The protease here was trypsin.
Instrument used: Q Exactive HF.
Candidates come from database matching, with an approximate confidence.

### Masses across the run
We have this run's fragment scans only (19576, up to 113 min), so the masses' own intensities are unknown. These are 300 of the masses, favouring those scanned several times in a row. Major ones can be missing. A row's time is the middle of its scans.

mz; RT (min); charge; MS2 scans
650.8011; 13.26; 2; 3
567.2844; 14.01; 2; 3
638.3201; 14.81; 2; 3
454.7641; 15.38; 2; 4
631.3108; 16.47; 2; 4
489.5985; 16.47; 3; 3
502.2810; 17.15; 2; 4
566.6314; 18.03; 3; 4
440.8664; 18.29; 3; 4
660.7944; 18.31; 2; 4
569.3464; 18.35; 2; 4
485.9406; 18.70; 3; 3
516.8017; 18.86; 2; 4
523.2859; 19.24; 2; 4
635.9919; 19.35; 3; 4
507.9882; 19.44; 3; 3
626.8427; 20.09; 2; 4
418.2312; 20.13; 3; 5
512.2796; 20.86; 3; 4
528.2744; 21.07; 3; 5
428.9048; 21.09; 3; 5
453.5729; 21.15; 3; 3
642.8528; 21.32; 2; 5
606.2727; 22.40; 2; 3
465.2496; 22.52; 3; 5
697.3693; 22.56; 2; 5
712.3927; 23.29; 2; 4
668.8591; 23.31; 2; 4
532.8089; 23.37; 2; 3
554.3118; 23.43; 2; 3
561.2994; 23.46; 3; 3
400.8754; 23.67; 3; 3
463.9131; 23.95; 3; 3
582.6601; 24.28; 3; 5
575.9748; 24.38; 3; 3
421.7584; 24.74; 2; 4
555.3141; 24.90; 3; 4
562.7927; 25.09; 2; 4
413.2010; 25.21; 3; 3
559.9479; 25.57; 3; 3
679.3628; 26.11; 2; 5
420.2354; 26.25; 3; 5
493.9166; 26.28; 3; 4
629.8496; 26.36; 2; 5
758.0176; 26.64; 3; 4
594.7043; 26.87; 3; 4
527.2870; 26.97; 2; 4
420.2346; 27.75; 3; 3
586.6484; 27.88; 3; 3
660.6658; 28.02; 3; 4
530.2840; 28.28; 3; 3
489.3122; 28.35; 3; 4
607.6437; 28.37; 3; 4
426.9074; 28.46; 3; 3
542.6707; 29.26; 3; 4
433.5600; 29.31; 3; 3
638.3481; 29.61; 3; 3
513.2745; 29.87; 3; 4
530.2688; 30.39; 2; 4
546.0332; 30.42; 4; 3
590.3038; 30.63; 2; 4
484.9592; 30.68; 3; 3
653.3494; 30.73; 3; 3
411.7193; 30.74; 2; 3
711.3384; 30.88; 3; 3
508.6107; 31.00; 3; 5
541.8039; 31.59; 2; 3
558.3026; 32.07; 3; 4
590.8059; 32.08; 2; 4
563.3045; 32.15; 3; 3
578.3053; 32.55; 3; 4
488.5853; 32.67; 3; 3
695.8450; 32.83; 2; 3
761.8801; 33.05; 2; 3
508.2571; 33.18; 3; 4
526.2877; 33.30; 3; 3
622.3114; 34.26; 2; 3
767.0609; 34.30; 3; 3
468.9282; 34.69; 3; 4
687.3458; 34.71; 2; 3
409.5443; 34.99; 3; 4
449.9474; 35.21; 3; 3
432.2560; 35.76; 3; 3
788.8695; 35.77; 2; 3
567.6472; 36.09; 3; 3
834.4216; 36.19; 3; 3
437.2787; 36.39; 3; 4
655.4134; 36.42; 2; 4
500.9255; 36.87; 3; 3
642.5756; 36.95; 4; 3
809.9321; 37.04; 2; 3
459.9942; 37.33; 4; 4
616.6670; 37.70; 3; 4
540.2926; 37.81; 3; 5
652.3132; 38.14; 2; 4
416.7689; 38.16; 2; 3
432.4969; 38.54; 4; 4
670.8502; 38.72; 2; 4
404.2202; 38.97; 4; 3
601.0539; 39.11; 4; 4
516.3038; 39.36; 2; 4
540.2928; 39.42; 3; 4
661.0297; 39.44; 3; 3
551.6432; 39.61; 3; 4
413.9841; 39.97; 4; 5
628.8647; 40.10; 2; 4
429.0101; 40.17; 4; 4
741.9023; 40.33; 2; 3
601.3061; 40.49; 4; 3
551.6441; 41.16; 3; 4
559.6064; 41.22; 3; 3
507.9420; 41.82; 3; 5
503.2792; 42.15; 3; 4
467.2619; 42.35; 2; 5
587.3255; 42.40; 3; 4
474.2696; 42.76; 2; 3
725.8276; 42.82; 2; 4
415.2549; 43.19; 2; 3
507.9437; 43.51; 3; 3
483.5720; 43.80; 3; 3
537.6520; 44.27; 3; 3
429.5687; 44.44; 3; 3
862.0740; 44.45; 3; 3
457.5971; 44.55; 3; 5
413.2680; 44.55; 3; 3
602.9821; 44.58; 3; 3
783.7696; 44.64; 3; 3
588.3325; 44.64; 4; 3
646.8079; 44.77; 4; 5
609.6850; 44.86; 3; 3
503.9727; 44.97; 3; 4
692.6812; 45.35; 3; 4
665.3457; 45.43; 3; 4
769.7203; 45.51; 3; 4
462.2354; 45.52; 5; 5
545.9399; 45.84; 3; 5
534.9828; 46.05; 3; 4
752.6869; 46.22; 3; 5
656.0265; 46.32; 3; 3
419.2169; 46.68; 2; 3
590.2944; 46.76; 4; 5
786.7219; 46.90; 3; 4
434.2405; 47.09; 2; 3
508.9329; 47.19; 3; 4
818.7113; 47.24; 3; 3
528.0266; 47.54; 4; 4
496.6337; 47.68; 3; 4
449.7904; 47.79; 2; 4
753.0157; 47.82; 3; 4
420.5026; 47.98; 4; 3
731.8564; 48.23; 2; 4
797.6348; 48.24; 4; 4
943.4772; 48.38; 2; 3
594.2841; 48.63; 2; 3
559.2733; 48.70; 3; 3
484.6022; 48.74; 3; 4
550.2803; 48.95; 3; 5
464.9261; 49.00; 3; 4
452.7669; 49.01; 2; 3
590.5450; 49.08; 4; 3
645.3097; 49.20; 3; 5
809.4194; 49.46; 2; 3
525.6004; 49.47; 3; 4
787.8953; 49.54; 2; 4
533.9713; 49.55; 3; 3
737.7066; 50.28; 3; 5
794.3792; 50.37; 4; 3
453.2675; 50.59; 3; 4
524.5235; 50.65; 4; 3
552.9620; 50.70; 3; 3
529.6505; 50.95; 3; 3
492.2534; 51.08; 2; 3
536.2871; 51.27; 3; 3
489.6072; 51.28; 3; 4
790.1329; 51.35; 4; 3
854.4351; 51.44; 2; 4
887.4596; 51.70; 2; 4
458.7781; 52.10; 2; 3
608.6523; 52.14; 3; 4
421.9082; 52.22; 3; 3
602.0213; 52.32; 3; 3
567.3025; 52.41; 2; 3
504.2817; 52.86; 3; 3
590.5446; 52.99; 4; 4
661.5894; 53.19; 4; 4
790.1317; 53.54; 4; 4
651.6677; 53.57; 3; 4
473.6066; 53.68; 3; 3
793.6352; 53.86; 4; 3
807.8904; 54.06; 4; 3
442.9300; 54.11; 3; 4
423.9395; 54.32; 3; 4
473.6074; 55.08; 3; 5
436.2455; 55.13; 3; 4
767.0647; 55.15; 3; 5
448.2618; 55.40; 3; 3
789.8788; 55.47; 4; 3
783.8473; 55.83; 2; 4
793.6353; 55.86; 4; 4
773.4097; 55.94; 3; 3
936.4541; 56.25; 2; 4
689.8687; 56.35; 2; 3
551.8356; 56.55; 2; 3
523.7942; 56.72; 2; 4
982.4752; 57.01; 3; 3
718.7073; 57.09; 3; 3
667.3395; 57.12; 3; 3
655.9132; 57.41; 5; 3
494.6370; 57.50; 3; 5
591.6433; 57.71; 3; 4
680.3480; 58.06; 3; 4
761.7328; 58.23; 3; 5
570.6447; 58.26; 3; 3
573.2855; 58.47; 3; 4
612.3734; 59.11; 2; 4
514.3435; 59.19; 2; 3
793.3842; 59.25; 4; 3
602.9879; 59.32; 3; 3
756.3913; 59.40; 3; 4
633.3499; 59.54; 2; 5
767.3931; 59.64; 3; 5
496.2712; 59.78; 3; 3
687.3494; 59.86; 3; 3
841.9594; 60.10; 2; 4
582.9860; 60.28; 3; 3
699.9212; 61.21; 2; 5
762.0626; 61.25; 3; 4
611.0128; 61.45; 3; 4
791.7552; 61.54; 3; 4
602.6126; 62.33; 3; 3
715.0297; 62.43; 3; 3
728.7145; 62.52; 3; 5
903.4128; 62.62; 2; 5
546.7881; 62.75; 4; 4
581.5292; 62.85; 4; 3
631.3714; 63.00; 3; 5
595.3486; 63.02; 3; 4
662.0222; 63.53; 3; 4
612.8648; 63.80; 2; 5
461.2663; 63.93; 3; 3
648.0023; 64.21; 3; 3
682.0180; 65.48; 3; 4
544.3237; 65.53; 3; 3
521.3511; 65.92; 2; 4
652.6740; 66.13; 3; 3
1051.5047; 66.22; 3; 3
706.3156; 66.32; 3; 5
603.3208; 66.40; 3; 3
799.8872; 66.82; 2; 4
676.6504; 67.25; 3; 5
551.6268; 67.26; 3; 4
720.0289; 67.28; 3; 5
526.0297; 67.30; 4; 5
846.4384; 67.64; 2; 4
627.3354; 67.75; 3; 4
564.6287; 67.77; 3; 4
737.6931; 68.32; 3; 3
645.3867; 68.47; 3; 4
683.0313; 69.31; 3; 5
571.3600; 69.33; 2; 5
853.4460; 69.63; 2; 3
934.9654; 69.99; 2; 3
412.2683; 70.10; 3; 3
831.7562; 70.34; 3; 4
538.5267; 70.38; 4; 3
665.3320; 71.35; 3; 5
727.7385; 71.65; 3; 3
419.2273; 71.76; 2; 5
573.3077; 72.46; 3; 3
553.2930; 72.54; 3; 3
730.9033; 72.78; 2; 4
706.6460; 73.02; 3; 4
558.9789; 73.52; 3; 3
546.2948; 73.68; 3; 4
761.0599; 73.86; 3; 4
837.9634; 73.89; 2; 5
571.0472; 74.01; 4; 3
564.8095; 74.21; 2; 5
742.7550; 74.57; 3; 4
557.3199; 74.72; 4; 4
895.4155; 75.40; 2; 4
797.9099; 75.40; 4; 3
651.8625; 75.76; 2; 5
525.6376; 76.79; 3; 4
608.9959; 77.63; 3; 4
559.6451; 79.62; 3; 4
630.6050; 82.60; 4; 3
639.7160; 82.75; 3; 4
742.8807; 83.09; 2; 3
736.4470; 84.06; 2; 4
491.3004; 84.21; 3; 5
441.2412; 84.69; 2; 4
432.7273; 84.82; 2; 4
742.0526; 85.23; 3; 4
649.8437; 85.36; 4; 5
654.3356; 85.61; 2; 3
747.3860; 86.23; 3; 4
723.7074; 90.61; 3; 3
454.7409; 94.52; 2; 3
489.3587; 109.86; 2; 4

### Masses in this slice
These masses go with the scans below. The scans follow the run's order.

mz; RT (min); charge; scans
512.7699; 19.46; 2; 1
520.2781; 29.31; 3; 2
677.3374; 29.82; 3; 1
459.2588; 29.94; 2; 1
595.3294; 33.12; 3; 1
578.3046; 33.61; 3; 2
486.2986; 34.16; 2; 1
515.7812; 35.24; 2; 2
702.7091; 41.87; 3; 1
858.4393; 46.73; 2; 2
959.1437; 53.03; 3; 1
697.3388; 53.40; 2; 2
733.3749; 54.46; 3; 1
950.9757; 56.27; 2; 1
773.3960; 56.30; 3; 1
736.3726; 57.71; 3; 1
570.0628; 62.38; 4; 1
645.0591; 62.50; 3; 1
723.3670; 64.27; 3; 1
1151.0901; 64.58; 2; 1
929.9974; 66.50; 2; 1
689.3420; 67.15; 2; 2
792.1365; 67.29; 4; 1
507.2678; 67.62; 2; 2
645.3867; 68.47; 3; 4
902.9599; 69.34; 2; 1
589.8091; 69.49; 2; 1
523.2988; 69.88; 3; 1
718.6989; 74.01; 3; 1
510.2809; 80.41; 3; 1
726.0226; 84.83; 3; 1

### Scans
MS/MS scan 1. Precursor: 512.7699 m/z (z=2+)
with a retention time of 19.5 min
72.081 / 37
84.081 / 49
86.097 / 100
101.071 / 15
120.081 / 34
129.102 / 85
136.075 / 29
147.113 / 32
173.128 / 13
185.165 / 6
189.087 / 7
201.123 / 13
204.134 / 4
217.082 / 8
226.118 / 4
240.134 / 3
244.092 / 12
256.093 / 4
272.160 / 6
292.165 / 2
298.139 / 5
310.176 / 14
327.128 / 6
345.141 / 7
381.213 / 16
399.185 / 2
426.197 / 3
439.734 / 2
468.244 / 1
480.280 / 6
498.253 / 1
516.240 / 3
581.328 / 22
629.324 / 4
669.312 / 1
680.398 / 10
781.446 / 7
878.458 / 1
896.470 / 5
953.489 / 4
ID: AGDTVTVAYK
Match probability: 0.99
Alternative assignments: nothing close
Assigned peaks: 147.113 y1; 310.176 y2; 381.213 y3; 480.280 y4; 581.328 y5; 680.398 y6; 781.446 y7; 896.470 y8; 953.489 y9; 244.092 b3; 345.141 b4; 129.102 y1-H2O; 292.165 y2-H2O; 878.458 y8-H2O; 439.734 y8-H2O²⁺; 468.244 y9-H2O²⁺; 327.128 b4-H2O; 426.197 b5-H2O; 101.071 a2; 272.160 internal TVA; 72.081 immonium V; 84.081 immonium K-NH3; 136.075 immonium Y

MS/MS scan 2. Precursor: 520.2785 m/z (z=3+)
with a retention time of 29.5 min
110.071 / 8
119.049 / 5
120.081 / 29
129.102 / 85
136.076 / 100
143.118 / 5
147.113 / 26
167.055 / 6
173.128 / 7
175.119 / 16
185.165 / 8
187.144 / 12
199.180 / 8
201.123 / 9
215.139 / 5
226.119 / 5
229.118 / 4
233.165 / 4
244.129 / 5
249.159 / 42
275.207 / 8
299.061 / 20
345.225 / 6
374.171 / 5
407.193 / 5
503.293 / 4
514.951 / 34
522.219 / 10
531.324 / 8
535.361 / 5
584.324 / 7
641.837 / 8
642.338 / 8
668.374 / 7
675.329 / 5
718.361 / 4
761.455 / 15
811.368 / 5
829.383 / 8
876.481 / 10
ID: YIDYKDPEFLKK
Match probability: 0.99
Alternative assignments: nothing close
Assigned peaks: 147.113 y1; 275.207 y2; 535.361 y4; 761.455 y6; 876.481 y7; 584.324 y9²⁺; 641.837 y10²⁺; 129.102 y1-H2O; 374.171 b3-H2O; 249.159 a2; 201.123 internal ID-CO; 229.118 internal ID; 244.129 internal KD; 407.193 internal DYK; 522.219 internal DYKD; 120.081 immonium F; 136.076 immonium Y; 642.338 y10²⁺ iso1

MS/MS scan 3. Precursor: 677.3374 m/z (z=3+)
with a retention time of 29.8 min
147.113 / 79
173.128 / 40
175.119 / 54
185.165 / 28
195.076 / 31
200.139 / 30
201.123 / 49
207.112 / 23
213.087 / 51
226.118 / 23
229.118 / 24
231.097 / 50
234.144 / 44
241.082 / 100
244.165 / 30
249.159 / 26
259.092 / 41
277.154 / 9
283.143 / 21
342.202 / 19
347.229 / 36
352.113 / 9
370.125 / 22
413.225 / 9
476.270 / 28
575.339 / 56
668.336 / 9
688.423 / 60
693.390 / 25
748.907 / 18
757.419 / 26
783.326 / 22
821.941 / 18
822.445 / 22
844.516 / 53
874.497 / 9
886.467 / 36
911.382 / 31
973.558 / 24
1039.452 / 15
ID: EEEEQRQQEGVIVELSK
Match probability: 0.99
Alternative assignments: nothing close
Assigned peaks: 147.113 y1; 234.144 y2; 347.229 y3; 476.270 y4; 575.339 y5; 688.423 y6; 844.516 y8; 973.558 y9; 693.390 y12²⁺; 757.419 y13²⁺; 821.941 y14²⁺; 886.467 y15²⁺; 259.092 b2; 748.907 y13-NH3²⁺; 241.082 b2-H2O; 370.125 b3-H2O; 783.326 b6-H2O; 911.382 b7-H2O; 231.097 a2; 173.128 internal LS-CO; 201.123 internal LS; 229.118 internal VE; 342.202 internal IVE; 413.225 internal QRQ; 822.445 y14²⁺ iso1

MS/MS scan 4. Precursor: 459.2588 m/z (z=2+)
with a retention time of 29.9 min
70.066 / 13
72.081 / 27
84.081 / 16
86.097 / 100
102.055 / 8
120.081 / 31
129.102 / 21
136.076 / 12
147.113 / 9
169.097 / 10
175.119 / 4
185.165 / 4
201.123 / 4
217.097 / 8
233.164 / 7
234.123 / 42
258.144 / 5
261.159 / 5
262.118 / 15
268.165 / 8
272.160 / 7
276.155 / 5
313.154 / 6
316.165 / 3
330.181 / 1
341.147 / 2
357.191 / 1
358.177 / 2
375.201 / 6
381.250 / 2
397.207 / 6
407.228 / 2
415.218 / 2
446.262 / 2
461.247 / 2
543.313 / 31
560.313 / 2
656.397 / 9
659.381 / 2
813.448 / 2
ID: none found

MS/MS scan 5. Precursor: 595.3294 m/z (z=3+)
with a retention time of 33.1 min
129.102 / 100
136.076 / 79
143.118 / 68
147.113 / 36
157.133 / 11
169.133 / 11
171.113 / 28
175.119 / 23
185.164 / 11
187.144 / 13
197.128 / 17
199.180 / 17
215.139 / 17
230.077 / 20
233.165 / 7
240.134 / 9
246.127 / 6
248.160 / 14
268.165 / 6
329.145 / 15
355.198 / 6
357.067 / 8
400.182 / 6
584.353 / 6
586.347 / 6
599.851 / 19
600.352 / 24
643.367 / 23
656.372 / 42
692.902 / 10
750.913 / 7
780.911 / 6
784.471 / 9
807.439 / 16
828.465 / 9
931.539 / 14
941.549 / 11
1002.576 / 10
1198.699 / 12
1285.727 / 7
ID: AVNDVSPVAFKPTPSVR
Match probability: 0.99
Alternative assignments: nothing close
Assigned peaks: 175.119 y1; 656.372 y6; 784.471 y7; 931.539 y8; 1002.576 y9; 1198.699 y11; 599.851 y11²⁺; 1285.727 y12; 643.367 y12²⁺; 692.902 y13²⁺; 807.439 y15²⁺; 171.113 b2; 400.182 b4; 143.118 a2; 268.165 internal PVA; 329.145 internal VND; 355.198 internal SPVA; 600.352 y11²⁺ iso1

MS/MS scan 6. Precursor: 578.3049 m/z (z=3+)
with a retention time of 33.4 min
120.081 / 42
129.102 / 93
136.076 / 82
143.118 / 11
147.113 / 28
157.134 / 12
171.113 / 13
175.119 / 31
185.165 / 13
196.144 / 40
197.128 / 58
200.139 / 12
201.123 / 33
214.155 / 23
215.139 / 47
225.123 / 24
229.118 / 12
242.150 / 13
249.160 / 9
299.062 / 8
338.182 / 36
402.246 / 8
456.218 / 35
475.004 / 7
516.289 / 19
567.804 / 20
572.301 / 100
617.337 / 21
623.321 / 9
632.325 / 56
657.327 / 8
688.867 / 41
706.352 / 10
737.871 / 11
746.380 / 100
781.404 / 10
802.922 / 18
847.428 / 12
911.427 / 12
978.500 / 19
ID: QLDIERPTYTNLNR
Match probability: 0.99
Alternative assignments: nothing close
Assigned peaks: 175.119 y1; 402.246 y3; 516.289 y4; 617.337 y5; 978.500 y8; 567.804 y9²⁺; 632.325 y10²⁺; 688.867 y11²⁺; 746.380 y12²⁺; 802.922 y13²⁺; 242.150 b2; 623.321 y10-H2O²⁺; 737.871 y12-NH3²⁺; 225.123 b2-NH3; 657.327 b11-H2O²⁺; 214.155 a2; 572.301 precursor-H2O³⁺; 201.123 internal LD-CO; 229.118 internal LD; 136.076 immonium Y

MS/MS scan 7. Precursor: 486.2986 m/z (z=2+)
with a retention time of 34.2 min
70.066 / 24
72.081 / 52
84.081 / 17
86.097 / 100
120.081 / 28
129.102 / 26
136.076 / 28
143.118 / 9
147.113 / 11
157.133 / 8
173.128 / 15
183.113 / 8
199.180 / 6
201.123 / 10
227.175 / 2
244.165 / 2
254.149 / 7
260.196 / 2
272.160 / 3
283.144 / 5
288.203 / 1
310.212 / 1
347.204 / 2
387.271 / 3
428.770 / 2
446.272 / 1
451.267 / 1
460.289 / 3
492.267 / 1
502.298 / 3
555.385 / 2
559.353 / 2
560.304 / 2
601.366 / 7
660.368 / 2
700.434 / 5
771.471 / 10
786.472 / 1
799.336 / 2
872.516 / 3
ID: VTAVVDVIR
Match probability: 0.99
Alternative assignments: nothing close
Assigned peaks: 288.203 y2; 387.271 y3; 502.298 y4; 601.366 y5; 700.434 y6; 771.471 y7; 872.516 y8; 201.123 b2; 272.160 b3; 183.113 b2-H2O; 254.149 b3-H2O; 173.128 a2; 244.165 a3; 72.081 immonium V; 86.097 immonium L/I

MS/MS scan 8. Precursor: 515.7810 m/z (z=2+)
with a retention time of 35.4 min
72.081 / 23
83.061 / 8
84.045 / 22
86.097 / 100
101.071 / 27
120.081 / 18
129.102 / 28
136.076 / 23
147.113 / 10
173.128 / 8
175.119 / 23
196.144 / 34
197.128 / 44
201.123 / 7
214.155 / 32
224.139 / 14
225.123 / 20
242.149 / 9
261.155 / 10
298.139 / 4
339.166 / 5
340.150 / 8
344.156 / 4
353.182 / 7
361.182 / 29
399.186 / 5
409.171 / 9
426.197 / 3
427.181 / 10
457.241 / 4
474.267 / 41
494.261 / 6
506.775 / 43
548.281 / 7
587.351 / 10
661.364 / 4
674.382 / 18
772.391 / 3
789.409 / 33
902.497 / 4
ID: QLDSILGER
Match probability: 0.50
Alternative assignments: QLDSLLGER 0.50
Leucine and isoleucine cannot be told apart here.
Assigned peaks (top candidate): 175.119 y1; 361.182 y3; 474.267 y4; 587.351 y5; 674.382 y6; 789.409 y7; 902.497 y8; 242.149 b2; 344.156 y3-NH3; 457.241 y4-NH3; 224.139 b2-H2O; 225.123 b2-NH3; 339.166 b3-H2O; 340.150 b3-NH3; 426.197 b4-H2O; 427.181 b4-NH3; 101.071 a1; 214.155 a2; 506.775 precursor-H2O²⁺; 173.128 internal SI-CO; 201.123 internal SI; 84.045 immonium E-H2O; 86.097 immonium L/I

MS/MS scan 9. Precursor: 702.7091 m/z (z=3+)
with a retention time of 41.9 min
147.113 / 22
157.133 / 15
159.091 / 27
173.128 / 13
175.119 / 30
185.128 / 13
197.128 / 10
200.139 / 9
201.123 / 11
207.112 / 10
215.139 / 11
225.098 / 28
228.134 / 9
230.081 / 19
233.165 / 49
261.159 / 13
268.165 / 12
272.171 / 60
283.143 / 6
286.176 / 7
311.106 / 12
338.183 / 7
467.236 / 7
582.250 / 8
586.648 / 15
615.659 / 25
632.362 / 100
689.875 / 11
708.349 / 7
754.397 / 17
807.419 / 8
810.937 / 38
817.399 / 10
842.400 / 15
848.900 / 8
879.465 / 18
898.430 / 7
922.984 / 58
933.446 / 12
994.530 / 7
ID: FISHLEDIRYAGQSTVLR picked at isotope +1
Match probability: 0.90
Alternative assignments: nothing close
Assigned peaks: 175.119 y1; 994.530 y9; 632.362 y11²⁺; 689.875 y12²⁺; 754.397 y13²⁺; 810.937 y14²⁺; 879.465 y15²⁺; 586.648 y15³⁺; 922.984 y16²⁺; 615.659 y16³⁺; 261.159 b2; 842.400 b7; 467.236 b4-H2O; 233.165 a2; 173.128 internal IS-CO; 201.123 internal IS; 225.098 internal SH; 338.183 internal ISH

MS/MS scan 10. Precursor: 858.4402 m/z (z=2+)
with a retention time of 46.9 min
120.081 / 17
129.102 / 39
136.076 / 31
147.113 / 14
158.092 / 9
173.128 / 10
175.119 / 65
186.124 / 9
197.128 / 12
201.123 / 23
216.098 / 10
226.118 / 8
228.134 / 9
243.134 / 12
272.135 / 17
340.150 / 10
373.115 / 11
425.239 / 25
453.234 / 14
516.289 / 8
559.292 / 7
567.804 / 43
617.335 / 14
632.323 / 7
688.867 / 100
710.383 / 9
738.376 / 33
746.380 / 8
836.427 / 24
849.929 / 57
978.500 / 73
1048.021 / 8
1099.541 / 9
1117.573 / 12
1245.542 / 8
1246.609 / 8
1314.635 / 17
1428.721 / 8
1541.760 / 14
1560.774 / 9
Against scan 6, the neutral mass is about 17.03 Da lighter. Recurring here: scan 6's y1, y4, y5, y8, y9²⁺, y10²⁺, y11²⁺ and y12²⁺.
ID: (-17.03)-QLDIERPTYTNLNR
Match probability: 0.99
Alternative assignments: nothing close
Assigned peaks: 175.119 y1; 516.289 y4; 617.335 y5; 978.500 y8; 567.804 y9²⁺; 632.323 y10²⁺; 688.867 y11²⁺; 746.380 y12²⁺; 340.150 b3; 453.234 b4; 738.376 b6; 1099.541 b9; 1314.635 b11; 1541.760 b13; 158.092 y1-NH3; 272.135 y2-NH3; 1117.573 y9-NH3; 559.292 y9-NH3²⁺; 1246.609 y10-NH3; 197.128 a2; 425.239 a4; 710.383 a6; 849.929 precursor-NH3²⁺; 216.098 internal TN; 228.134 internal NL; 243.134 internal IE; 136.076 immonium Y

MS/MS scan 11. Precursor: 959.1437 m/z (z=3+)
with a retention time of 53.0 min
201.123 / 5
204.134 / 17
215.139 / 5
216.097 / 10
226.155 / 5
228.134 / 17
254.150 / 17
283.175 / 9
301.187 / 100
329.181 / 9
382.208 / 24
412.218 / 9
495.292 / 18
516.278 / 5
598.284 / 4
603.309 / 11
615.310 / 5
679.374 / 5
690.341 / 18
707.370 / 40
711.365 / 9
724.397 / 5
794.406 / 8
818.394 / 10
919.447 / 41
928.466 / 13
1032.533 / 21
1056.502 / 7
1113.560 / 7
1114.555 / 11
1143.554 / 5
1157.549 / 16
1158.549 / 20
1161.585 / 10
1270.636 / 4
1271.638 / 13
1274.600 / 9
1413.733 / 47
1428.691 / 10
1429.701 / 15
ID: LNTTNALEAMQSSTPGVQITQSSSQPGK
Match probability: 0.99
Alternative assignments: nothing close
Assigned peaks: 204.134 y2; 301.187 y3; 516.278 y5; 603.309 y6; 690.341 y7; 818.394 y8; 919.447 y9; 1032.533 y10; 1413.733 y14; 707.370 y14²⁺; 228.134 b2; 329.181 b3; 615.310 b6; 928.466 b9; 1274.600 b12; 283.175 y3-H2O; 1143.554 y11-NH3; 412.218 b4-H2O; 598.284 b6-NH3; 711.365 b7-NH3; 215.139 internal IT; 216.097 internal NT; 254.150 internal PGV; 382.208 internal PGVQ; 495.292 internal PGVQI

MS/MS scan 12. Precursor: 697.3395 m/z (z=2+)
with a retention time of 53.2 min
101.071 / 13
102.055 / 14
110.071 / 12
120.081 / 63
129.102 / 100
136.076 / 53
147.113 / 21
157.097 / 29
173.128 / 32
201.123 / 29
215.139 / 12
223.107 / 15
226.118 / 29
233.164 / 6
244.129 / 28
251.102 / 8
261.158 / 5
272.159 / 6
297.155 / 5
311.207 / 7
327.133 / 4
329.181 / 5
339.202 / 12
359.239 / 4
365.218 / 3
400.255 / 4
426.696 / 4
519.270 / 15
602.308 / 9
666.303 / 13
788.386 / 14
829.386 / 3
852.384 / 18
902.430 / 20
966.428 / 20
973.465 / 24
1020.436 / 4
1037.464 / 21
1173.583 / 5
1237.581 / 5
ID: GVSLANWM(+15.99)C(+57.02)LAR
Match probability: 0.99
Alternative assignments: nothing close
Assigned peaks: 359.239 y3; 519.270 y4; 666.303 y5; 852.384 y6; 426.696 y6²⁺; 966.428 y7; 1037.464 y8; 1237.581 y10; 157.097 b2; 244.129 b3; 602.308 y5-CH4SO; 788.386 y6-CH4SO; 902.430 y7-CH4SO; 973.465 y8-CH4SO; 1020.436 y8-NH3; 1173.583 y10-CH4SO; 226.118 b3-H2O; 339.202 b4-H2O; 129.102 a2; 173.128 internal SL-CO; 201.123 internal SL; 272.159 internal SLA

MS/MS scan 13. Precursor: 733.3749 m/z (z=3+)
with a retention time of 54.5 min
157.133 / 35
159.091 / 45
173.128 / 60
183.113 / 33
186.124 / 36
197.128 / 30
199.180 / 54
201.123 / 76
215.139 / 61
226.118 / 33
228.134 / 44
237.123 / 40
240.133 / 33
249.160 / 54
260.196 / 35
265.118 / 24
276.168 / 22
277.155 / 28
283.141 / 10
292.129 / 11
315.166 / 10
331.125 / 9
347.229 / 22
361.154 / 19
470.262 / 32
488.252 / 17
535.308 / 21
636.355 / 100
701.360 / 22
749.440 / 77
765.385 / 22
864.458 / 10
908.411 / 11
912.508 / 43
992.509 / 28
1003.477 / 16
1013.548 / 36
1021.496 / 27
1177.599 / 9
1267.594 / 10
ID: SGTNEFKGSLYTYITSTSLK picked at isotope +1
Match probability: 0.90
Alternative assignments: nothing close
Assigned peaks: 260.196 y2; 347.229 y3; 535.308 y5; 636.355 y6; 749.440 y7; 912.508 y8; 1013.548 y9; 908.411 b9; 1021.496 b10; 1003.477 b10-H2O; 1267.594 b12-H2O

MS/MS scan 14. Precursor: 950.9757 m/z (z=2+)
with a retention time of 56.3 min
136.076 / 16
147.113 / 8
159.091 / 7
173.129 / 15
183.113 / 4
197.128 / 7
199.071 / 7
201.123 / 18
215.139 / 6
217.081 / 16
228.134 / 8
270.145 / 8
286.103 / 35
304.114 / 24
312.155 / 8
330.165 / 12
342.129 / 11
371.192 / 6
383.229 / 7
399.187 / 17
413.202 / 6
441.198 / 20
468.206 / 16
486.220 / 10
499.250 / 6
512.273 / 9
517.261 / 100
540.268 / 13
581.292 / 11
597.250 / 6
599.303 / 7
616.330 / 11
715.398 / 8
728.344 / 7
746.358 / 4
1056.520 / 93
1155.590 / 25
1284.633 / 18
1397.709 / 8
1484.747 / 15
ID: SESISLEVPEDVVPDSAK
Match probability: 0.99
Alternative assignments: nothing close
Assigned peaks: 147.113 y1; 517.261 y5; 616.330 y6; 715.398 y7; 1056.520 y10; 1155.590 y11; 1284.633 y12; 1397.709 y13; 1484.747 y14; 217.081 b2; 304.114 b3; 746.358 b7; 201.123 y2-NH3; 499.250 y5-H2O; 199.071 b2-H2O; 286.103 b3-H2O; 399.187 b4-H2O; 486.220 b5-H2O; 599.303 b6-H2O; 728.344 b7-H2O; 197.128 internal VP; 312.155 internal VPD; 330.165 internal ESI; 342.129 internal PED; 441.198 internal VPED; 540.268 internal PEDVV

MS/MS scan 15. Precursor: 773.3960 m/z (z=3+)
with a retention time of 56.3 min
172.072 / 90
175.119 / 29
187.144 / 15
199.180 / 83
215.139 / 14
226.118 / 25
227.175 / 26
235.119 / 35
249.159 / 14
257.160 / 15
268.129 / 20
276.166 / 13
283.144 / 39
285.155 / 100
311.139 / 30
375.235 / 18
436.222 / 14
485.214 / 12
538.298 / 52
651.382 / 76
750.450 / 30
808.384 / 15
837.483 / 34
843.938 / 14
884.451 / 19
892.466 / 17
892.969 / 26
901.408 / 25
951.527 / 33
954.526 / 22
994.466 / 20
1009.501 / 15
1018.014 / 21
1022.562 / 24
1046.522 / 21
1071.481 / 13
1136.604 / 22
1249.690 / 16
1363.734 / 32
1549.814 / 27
ID: NGIYSPHWNLNANSVIYVTR
Match probability: 0.99
Alternative assignments: nothing close
Assigned peaks: 175.119 y1; 276.166 y2; 375.235 y3; 538.298 y4; 651.382 y5; 750.450 y6; 837.483 y7; 951.527 y8; 1022.562 y9; 1136.604 y10; 1249.690 y11; 1363.734 y12; 1549.814 y13; 843.938 y14²⁺; 892.466 y15²⁺; 172.072 b2; 285.155 b3; 268.129 b3-NH3; 257.160 a3; 235.119 internal PH; 485.214 internal YSPH; 892.969 y15²⁺ iso1

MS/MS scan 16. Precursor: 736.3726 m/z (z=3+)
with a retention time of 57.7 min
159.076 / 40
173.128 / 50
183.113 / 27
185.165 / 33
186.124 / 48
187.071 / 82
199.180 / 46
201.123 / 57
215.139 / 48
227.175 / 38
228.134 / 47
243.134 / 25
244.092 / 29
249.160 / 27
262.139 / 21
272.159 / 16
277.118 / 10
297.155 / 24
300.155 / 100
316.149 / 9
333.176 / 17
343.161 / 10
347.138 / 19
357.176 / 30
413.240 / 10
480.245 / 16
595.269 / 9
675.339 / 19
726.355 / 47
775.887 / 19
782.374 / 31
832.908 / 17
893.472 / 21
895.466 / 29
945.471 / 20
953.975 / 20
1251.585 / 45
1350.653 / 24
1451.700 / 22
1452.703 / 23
ID: DALLENVTVDENGKIDFADK picked at isotope +1
Match probability: 0.99
Alternative assignments: nothing close
Assigned peaks: 262.139 y2; 333.176 y3; 480.245 y4; 595.269 y5; 893.472 y8; 1251.585 y11; 1350.653 y12; 1451.700 y13; 726.355 y13²⁺; 775.887 y14²⁺; 832.908 y15²⁺; 953.975 y17²⁺; 187.071 b2; 300.155 b3; 413.240 b4; 316.149 y3-NH3; 159.076 a2; 272.159 a3; 173.128 internal VT-CO; 183.113 internal VT-H2O; 186.124 internal GK; 199.180 internal LL-CO; 201.123 internal VT; 215.139 internal LE-CO; 227.175 internal LL; 243.134 internal LE; 244.092 internal EN; 343.161 internal ENV; 357.176 internal LEN; 1452.703 y13 iso1

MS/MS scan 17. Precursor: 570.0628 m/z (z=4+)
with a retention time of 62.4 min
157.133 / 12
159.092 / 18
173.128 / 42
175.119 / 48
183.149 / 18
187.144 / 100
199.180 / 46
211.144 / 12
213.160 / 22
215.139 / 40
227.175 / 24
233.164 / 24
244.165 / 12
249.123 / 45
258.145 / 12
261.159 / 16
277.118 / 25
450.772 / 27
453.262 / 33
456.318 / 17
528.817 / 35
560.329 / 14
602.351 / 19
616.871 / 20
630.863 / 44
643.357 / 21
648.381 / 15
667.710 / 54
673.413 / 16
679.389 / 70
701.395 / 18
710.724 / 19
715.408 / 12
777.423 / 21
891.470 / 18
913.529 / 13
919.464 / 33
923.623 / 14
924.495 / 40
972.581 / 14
ID: FEFRPLEPGFGVTIGNALRR picked at isotope +1
Match probability: 0.90
Alternative assignments: nothing close
Assigned peaks: 175.119 y1; 450.772 y8²⁺; 528.817 y10²⁺; 602.351 y11²⁺; 630.863 y12²⁺; 679.389 y13²⁺; 453.262 y13³⁺; 277.118 b2; 919.464 b7; 249.123 a2; 891.470 a7; 258.145 internal GVT

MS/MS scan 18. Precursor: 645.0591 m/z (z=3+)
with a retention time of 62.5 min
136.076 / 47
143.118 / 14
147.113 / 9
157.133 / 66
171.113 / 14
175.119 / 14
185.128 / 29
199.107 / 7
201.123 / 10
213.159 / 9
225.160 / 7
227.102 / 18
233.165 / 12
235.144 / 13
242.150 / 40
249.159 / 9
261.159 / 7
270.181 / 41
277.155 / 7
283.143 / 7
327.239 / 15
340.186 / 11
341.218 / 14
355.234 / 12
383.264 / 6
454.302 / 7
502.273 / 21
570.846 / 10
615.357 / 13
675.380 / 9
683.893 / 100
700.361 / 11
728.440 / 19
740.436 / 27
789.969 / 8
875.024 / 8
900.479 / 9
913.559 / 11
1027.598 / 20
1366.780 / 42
ID: AIGLVIPELNGKLIGAAQR
Match probability: 0.99
Alternative assignments: nothing close
Assigned peaks: 175.119 y1; 502.273 y5; 615.357 y6; 728.440 y7; 913.559 y9; 1027.598 y10; 570.846 y11²⁺; 1366.780 y13; 683.893 y13²⁺; 740.436 y14²⁺; 789.969 y15²⁺; 875.024 y17²⁺; 185.128 b2; 242.150 b3; 355.234 b4; 454.302 b5; 675.380 y13-NH3²⁺; 157.133 a2; 327.239 a4; 143.118 internal IG-CO; 171.113 internal IG; 199.107 internal PE-CO; 213.159 internal LV; 227.102 internal PE; 270.181 internal GLV; 340.186 internal IPE; 383.264 internal IGLV

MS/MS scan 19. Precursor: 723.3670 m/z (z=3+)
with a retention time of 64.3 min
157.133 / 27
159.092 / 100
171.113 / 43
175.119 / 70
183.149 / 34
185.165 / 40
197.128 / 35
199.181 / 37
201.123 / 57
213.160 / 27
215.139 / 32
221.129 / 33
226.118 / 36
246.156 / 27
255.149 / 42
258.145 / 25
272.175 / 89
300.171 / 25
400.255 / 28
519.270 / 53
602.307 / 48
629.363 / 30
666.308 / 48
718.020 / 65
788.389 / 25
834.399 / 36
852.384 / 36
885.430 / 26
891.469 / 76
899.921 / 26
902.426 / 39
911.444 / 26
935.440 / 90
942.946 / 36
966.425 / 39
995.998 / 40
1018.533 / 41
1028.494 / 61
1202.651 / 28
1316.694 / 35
Compared with scan 12, this peptide measures about 774.41 Da heavier. Recurring here: scan 12's y4, y5, y6 and y7. Moved by the same mass: that scan's b3 to 1018.533 (b10 here).
ID: LGLDGYRGVSLANWM(+15.99)C(+57.02)LAR
Match probability: 0.99
Alternative assignments: nothing close
Assigned peaks: 175.119 y1; 246.156 y2; 519.270 y4; 666.308 y5; 852.384 y6; 966.425 y7; 885.430 y15²⁺; 942.946 y16²⁺; 171.113 b2; 1018.533 b10; 1202.651 b12; 1316.694 b13; 602.307 y5-CH4SO; 788.389 y6-CH4SO; 902.426 y7-CH4SO; 159.092 immonium W

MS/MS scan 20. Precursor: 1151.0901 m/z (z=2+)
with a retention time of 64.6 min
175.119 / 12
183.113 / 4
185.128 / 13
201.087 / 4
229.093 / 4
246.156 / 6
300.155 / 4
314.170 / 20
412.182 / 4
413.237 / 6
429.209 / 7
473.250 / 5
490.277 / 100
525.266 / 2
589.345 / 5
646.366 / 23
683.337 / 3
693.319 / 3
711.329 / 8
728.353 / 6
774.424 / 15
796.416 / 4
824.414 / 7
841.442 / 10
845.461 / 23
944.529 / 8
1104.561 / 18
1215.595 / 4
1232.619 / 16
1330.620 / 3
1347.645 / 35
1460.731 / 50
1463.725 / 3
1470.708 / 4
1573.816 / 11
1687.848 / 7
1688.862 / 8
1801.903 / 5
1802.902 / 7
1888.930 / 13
ID: LAEVSNNIIDQC(+57.02)VAQGVPFAR
Match probability: 0.99
Alternative assignments: nothing close
Assigned peaks: 175.119 y1; 246.156 y2; 490.277 y4; 589.345 y5; 646.366 y6; 774.424 y7; 845.461 y8; 944.529 y9; 1104.561 y10; 1232.619 y11; 1347.645 y12; 1460.731 y13; 1573.816 y14; 1687.848 y15; 1801.903 y16; 1888.930 y17; 185.128 b2; 314.170 b3; 413.237 b4; 728.353 b7; 841.442 b8; 473.250 y4-NH3; 1215.595 y11-NH3; 1330.620 y12-NH3; 711.329 b7-NH3; 824.414 b8-NH3; 201.087 internal AE; 229.093 internal NN; 300.155 internal AEV; 429.209 internal SNNI; 1688.862 y15 iso1; 1802.902 y16 iso1

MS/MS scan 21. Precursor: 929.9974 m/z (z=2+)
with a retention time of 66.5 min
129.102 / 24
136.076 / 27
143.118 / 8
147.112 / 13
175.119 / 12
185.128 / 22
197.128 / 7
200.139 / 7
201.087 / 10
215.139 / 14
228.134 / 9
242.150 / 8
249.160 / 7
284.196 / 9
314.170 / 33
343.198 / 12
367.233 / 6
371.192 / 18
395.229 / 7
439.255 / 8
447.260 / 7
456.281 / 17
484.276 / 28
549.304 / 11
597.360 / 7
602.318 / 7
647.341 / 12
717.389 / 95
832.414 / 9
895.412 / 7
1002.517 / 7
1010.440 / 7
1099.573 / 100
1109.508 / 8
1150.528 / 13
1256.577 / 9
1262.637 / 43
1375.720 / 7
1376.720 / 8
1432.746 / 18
ID: IAELGIYPAVDPLGSTSR
Match probability: 0.99
Alternative assignments: nothing close
Assigned peaks: 175.119 y1; 717.389 y7; 832.414 y8; 1002.517 y10; 1099.573 y11; 1262.637 y12; 1375.720 y13; 1432.746 y14; 185.128 b2; 314.170 b3; 484.276 b5; 597.360 b6; 456.281 a5; 201.087 internal AE; 284.196 internal LGI; 371.192 internal AELG; 447.260 internal LGIY; 136.076 immonium Y; 1376.720 y13 iso1

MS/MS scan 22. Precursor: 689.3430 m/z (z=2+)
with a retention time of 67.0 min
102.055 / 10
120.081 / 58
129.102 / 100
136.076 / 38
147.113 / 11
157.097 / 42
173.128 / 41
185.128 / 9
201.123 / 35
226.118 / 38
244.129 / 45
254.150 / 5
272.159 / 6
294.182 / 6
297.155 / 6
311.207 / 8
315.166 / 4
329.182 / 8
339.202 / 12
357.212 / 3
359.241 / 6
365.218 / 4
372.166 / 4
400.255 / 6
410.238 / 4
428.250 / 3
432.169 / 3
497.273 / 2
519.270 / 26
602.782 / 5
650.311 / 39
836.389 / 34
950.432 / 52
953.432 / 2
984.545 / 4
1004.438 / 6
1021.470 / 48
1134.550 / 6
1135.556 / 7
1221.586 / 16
Relative to scan 12, the neutral mass is about 15.99 Da lighter. Recurring here: scan 12's b2, b3, y3 and y4. Moved by the same mass: scan 12's y5 to 650.311, y6 to 836.389, y7 to 950.432, y8 to 1021.470, y10 to 1221.586.
ID: GVSLANWMC(+57.02)LAR
Match probability: 0.99
Alternative assignments: nothing close
Assigned peaks: 359.241 y3; 519.270 y4; 650.311 y5; 836.389 y6; 950.432 y7; 1021.470 y8; 1134.550 y9; 1221.586 y10; 157.097 b2; 244.129 b3; 357.212 b4; 428.250 b5; 1004.438 y8-NH3; 602.782 y10-NH3²⁺; 226.118 b3-H2O; 339.202 b4-H2O; 410.238 b5-H2O; 129.102 a2; 400.255 a5; 173.128 internal SL-CO; 185.128 internal LA; 201.123 internal SL; 254.150 internal SLA-H2O; 272.159 internal SLA; 372.166 internal ANW; 432.169 internal NWM; 1135.556 y9 iso1

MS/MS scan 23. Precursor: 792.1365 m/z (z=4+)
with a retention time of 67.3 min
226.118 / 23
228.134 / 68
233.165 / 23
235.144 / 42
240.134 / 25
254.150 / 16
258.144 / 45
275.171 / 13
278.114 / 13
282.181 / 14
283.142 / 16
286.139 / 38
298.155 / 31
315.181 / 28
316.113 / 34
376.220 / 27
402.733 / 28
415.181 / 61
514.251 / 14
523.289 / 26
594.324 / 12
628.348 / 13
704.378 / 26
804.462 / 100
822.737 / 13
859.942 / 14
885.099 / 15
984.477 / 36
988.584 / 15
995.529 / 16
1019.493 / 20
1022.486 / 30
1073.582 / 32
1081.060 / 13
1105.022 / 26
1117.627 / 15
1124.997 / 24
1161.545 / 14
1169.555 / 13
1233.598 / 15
ID: VDAEVWKQGDTFSC(+57.02)MVGHEALPLAFTQK picked at isotope +1
Match probability: 0.75
Alternative assignments: VDAEVWKQ(+0.98)GDTFSC(+57.02)MVGHEALPLAFTQK 0.15
The extra dalton could be deamidation or an isotope peak.
Assigned peaks (top candidate): 275.171 y2; 376.220 y3; 523.289 y4; 594.324 y5; 804.462 y7; 402.733 y7²⁺; 988.584 y9; 1117.627 y10; 1105.022 y20²⁺; 1022.486 y27³⁺; 286.139 b3; 415.181 b4; 514.251 b5; 258.144 a3; 282.181 internal ALP; 315.181 internal WK; 316.113 internal DAE

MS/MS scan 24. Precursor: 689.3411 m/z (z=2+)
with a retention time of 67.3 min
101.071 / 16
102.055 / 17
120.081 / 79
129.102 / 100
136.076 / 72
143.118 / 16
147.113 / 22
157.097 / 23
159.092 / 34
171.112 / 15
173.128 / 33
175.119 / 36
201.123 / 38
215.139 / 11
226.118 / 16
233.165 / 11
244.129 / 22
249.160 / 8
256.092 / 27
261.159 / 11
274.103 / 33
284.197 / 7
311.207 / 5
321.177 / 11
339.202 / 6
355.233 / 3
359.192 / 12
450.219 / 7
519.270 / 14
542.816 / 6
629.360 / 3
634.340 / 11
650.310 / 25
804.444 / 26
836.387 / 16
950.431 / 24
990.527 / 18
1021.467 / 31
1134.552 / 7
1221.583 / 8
Same precursor as scan 22 and at about the same time. The peaks in common include scan 22's b3, y4, y5, y6, y7, y8, y9 and y10.
ID: GVSLANWMC(+57.02)LAR
Match probability: 0.99
Alternative assignments: nothing close
Assigned peaks: 175.119 y1; 519.270 y4; 650.310 y5; 836.387 y6; 950.431 y7; 1021.467 y8; 1134.552 y9; 1221.583 y10; 157.097 b2; 244.129 b3; 226.118 b3-H2O; 339.202 b4-H2O; 129.102 a2; 173.128 internal SL-CO; 201.123 internal SL; 159.092 immonium W

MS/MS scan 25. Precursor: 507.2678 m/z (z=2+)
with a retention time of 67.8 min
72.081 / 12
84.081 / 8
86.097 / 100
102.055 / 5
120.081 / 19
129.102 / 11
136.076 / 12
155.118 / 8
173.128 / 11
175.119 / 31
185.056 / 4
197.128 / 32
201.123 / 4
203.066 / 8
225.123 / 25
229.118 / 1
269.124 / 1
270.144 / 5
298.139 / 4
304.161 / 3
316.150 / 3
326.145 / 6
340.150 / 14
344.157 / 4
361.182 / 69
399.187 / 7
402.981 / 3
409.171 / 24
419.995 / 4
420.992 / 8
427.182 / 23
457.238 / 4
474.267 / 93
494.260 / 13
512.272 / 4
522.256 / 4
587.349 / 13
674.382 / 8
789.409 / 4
ID: (-17.03)-QLDSILGER
Match probability: 0.50
Alternative assignments: (-17.03)-QLDSLLGER 0.50
Leucine and isoleucine cannot be told apart here.
Assigned peaks (top candidate): 175.119 y1; 304.161 y2; 361.182 y3; 474.267 y4; 587.349 y5; 674.382 y6; 789.409 y7; 225.123 b2; 340.150 b3; 427.182 b4; 344.157 y3-NH3; 457.238 y4-NH3; 409.171 b4-H2O; 522.256 b5-H2O; 197.128 a2; 399.187 a4; 173.128 internal SI-CO; 185.056 internal DS-H2O; 201.123 internal SI; 203.066 internal DS; 229.118 internal LD; 298.139 internal LDS-H2O; 316.150 internal LDS; 86.097 immonium L/I; 102.055 immonium E

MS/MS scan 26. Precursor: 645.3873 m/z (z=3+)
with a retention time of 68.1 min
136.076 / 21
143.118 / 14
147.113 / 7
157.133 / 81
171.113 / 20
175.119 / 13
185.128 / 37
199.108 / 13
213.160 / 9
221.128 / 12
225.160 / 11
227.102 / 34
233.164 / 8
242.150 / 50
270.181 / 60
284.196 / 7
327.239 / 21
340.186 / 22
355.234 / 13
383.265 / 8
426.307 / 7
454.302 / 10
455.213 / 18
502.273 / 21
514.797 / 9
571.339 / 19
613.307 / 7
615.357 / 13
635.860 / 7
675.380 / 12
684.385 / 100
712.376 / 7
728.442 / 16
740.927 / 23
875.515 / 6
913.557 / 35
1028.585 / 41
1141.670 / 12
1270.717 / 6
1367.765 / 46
Relative to scan 18, the neutral mass is about 0.98 Da heavier. Shared peaks include scan 18's b3, b4, b5, y1, y5, y6, y7 and y9. Shifted by that mass, divided by the ion's charge: scan 18's y10 to 1028.585, y11²⁺ to 571.339, y13 to 1367.765, y13²⁺ to 684.385, y14²⁺ to 740.927.
ID: AIGLVIPELN(+0.98)GKLIGAAQR
Match probability: 0.99
Alternative assignments: nothing close
Assigned peaks: 175.119 y1; 502.273 y5; 615.357 y6; 728.442 y7; 913.557 y9; 1028.585 y10; 514.797 y10²⁺; 1141.670 y11; 571.339 y11²⁺; 1270.717 y12; 635.860 y12²⁺; 1367.765 y13; 684.385 y13²⁺; 740.927 y14²⁺; 875.515 y17²⁺; 185.128 b2; 242.150 b3; 355.234 b4; 454.302 b5; 675.380 y13-H2O²⁺; 157.133 a2; 327.239 a4; 426.307 a5; 143.118 internal IG-CO; 171.113 internal IG; 199.108 internal PE-CO; 213.160 internal LV; 227.102 internal PE; 270.181 internal GLV; 284.196 internal IGL; 340.186 internal IPE; 383.265 internal IGLV; 455.213 internal PELN(+0.98)

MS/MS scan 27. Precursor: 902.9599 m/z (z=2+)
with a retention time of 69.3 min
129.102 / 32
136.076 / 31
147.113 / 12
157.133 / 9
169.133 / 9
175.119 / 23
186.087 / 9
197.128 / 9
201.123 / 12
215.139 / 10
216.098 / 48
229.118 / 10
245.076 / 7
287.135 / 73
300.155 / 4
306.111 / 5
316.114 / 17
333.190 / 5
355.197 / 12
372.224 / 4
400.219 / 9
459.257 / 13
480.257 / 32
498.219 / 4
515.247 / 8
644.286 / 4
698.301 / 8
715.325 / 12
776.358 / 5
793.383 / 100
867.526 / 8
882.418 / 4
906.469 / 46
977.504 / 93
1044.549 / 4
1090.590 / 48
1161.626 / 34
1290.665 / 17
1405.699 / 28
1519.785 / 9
ID: TNALDEAIALPTDFSAR
Match probability: 0.99
Alternative assignments: nothing close
Assigned peaks: 175.119 y1; 333.190 y3; 480.257 y4; 793.383 y7; 906.469 y8; 977.504 y9; 1090.590 y10; 1161.626 y11; 1290.665 y12; 1405.699 y13; 216.098 b2; 287.135 b3; 400.219 b4; 515.247 b5; 644.286 b6; 715.325 b7; 776.358 y7-NH3; 498.219 b5-NH3; 698.301 b7-NH3; 882.418 b9-NH3; 372.224 a4; 186.087 internal NA; 201.123 internal LD-CO; 229.118 internal LD; 245.076 internal DE; 300.155 internal ALD; 316.114 internal DEA

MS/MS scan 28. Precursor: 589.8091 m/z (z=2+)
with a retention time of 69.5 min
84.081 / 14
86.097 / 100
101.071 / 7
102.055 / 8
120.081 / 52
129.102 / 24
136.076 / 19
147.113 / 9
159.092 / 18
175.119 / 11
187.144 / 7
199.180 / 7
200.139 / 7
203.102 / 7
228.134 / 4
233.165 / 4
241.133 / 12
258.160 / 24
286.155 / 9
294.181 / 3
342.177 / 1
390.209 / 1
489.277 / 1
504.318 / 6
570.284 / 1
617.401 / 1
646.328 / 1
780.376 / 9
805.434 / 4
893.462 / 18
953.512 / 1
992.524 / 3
ID: WVLGFWQSR
Match probability: 0.75
Alternative assignments: other 0.25
Assigned peaks: 175.119 y1; 390.209 y3; 780.376 y6; 893.462 y7; 992.524 y8; 286.155 b2; 258.160 a2; 86.097 immonium L/I; 101.071 immonium Q; 120.081 immonium F; 159.092 immonium W

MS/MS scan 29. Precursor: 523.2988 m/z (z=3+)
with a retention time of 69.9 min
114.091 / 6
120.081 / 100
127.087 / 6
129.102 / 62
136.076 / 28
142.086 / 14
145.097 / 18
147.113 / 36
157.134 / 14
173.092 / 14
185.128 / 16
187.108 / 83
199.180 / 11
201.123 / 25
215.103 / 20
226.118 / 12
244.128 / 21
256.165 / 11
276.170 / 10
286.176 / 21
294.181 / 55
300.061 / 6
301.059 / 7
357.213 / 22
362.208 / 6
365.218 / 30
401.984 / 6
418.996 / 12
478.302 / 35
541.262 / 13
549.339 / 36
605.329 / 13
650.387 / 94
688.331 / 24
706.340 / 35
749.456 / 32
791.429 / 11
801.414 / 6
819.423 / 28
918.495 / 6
ID: DVDKTFLVTALAFK
Match probability: 0.99
Alternative assignments: nothing close
Assigned peaks: 147.113 y1; 294.181 y2; 365.218 y3; 478.302 y4; 549.339 y5; 650.387 y6; 749.456 y7; 215.103 b2; 706.340 b6; 819.423 b7; 918.495 b8; 129.102 y1-H2O; 276.170 y2-H2O; 541.262 b5-H2O; 688.331 b6-H2O; 801.414 b7-H2O; 187.108 a2; 791.429 a7; 145.097 internal TA-CO; 157.134 internal AL-CO; 173.092 internal TA; 185.128 internal AL; 201.123 internal VT; 244.128 internal DK; 256.165 internal ALA; 286.176 internal TAL; 357.213 internal TALA; 362.208 internal TFL; 120.081 immonium F

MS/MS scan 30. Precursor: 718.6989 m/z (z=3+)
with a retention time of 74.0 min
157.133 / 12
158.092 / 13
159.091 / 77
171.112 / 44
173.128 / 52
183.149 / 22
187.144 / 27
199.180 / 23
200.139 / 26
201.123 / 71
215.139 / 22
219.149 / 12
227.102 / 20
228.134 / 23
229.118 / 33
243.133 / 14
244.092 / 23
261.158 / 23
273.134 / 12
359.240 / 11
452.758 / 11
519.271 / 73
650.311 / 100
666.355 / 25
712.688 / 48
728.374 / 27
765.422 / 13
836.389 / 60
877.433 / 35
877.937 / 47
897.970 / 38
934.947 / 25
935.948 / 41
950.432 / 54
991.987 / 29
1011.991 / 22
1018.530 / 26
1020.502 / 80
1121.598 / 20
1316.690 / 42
ID: LGLDGYRGVSLANWMC(+57.02)LAR picked at isotope +2
Match probability: 0.99
Alternative assignments: nothing close
Assigned peaks: 359.240 y3; 519.271 y4; 650.311 y5; 836.389 y6; 950.432 y7; 877.433 y15²⁺; 934.947 y16²⁺; 171.112 b2; 1018.530 b10; 1316.690 b13; 158.092 y1-NH3; 173.128 internal SL-CO; 201.123 internal SL; 229.118 internal LD; 159.091 immonium W; 877.937 y15²⁺ iso1

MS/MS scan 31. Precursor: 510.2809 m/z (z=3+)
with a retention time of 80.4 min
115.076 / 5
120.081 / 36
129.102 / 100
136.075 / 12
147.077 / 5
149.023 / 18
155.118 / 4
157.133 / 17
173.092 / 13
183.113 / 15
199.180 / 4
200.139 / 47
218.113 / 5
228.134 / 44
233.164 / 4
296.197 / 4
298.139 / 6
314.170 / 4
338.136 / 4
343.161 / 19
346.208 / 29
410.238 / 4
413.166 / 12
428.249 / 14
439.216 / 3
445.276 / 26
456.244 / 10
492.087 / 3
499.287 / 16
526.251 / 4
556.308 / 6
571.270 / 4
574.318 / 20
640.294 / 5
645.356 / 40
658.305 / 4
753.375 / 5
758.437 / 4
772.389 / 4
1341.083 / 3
ID: NLDLDSIIAEVKAQ
Match probability: 0.99
Alternative assignments: nothing close
Assigned peaks: 147.077 y1; 218.113 y2; 346.208 y3; 445.276 y4; 574.318 y5; 645.356 y6; 758.437 y7; 228.134 b2; 343.161 b3; 456.244 b4; 571.270 b5; 658.305 b6; 428.249 y4-NH3; 556.308 y5-H2O; 439.216 b4-NH3; 640.294 b6-H2O; 753.375 b7-H2O; 200.139 a2; 314.170 internal IAE

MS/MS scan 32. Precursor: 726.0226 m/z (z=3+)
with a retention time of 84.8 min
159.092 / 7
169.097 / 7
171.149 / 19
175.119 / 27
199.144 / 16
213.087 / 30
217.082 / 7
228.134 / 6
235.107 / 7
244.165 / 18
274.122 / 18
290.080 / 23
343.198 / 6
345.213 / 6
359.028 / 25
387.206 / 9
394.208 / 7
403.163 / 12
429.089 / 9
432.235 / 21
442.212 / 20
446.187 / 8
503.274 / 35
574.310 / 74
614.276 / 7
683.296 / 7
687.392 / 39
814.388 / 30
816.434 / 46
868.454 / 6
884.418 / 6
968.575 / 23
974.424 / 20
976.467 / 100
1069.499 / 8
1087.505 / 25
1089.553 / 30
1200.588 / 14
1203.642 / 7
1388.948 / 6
ID: DKDSPASIC(+57.02)LIC(+57.02)EIAAWAR
Match probability: 0.99
Alternative assignments: nothing close
Assigned peaks: 175.119 y1; 432.235 y3; 503.274 y4; 574.310 y5; 687.392 y6; 816.434 y7; 976.467 y8; 1089.553 y9; 446.187 b4; 614.276 b6; 814.388 b8; 974.424 b9; 1087.505 b10; 1200.588 b11; 683.296 b7-H2O; 1069.499 b10-H2O; 169.097 internal PA; 274.122 internal IC(+57.02); 290.080 internal C(+57.02)E; 387.206 internal IC(+57.02)L; 403.163 internal IC(+57.02)E; 159.092 immonium W

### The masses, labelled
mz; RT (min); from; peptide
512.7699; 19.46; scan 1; AGDTVTVAYK
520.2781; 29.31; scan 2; YIDYKDPEFLKK
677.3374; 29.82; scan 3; EEEEQRQQEGVIVELSK
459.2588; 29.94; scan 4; not assigned
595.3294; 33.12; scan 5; AVNDVSPVAFKPTPSVR
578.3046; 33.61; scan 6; QLDIERPTYTNLNR
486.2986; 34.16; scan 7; VTAVVDVIR
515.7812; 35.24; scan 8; QLDSILGER (I or L uncertain)
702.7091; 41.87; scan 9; FISHLEDIRYAGQSTVLR picked at isotope +1
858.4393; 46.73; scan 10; (-17.03)-QLDIERPTYTNLNR
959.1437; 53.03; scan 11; LNTTNALEAMQSSTPGVQITQSSSQPGK
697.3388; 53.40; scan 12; GVSLANWM(+15.99)C(+57.02)LAR
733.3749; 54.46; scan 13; SGTNEFKGSLYTYITSTSLK picked at isotope +1
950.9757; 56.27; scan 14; SESISLEVPEDVVPDSAK
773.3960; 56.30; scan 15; NGIYSPHWNLNANSVIYVTR
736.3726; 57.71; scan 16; DALLENVTVDENGKIDFADK picked at isotope +1
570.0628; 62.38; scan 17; FEFRPLEPGFGVTIGNALRR picked at isotope +1
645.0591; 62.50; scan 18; AIGLVIPELNGKLIGAAQR
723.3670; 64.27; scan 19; LGLDGYRGVSLANWM(+15.99)C(+57.02)LAR
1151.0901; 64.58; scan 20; LAEVSNNIIDQC(+57.02)VAQGVPFAR
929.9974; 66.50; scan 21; IAELGIYPAVDPLGSTSR
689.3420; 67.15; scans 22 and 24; GVSLANWMC(+57.02)LAR
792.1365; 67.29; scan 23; VDAEVWKQGDTFSC(+57.02)MVGHEALPLAFTQK picked at isotope +1 (uncertain)
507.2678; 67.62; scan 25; (-17.03)-QLDSILGER (I or L uncertain)
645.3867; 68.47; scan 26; AIGLVIPELN(+0.98)GKLIGAAQR
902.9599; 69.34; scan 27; TNALDEAIALPTDFSAR
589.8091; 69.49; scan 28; WVLGFWQSR (uncertain)
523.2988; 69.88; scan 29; DVDKTFLVTALAFK
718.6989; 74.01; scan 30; LGLDGYRGVSLANWMC(+57.02)LAR picked at isotope +2
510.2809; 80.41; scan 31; NLDLDSIIAEVKAQ
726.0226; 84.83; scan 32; DKDSPASIC(+57.02)LIC(+57.02)EIAAWAR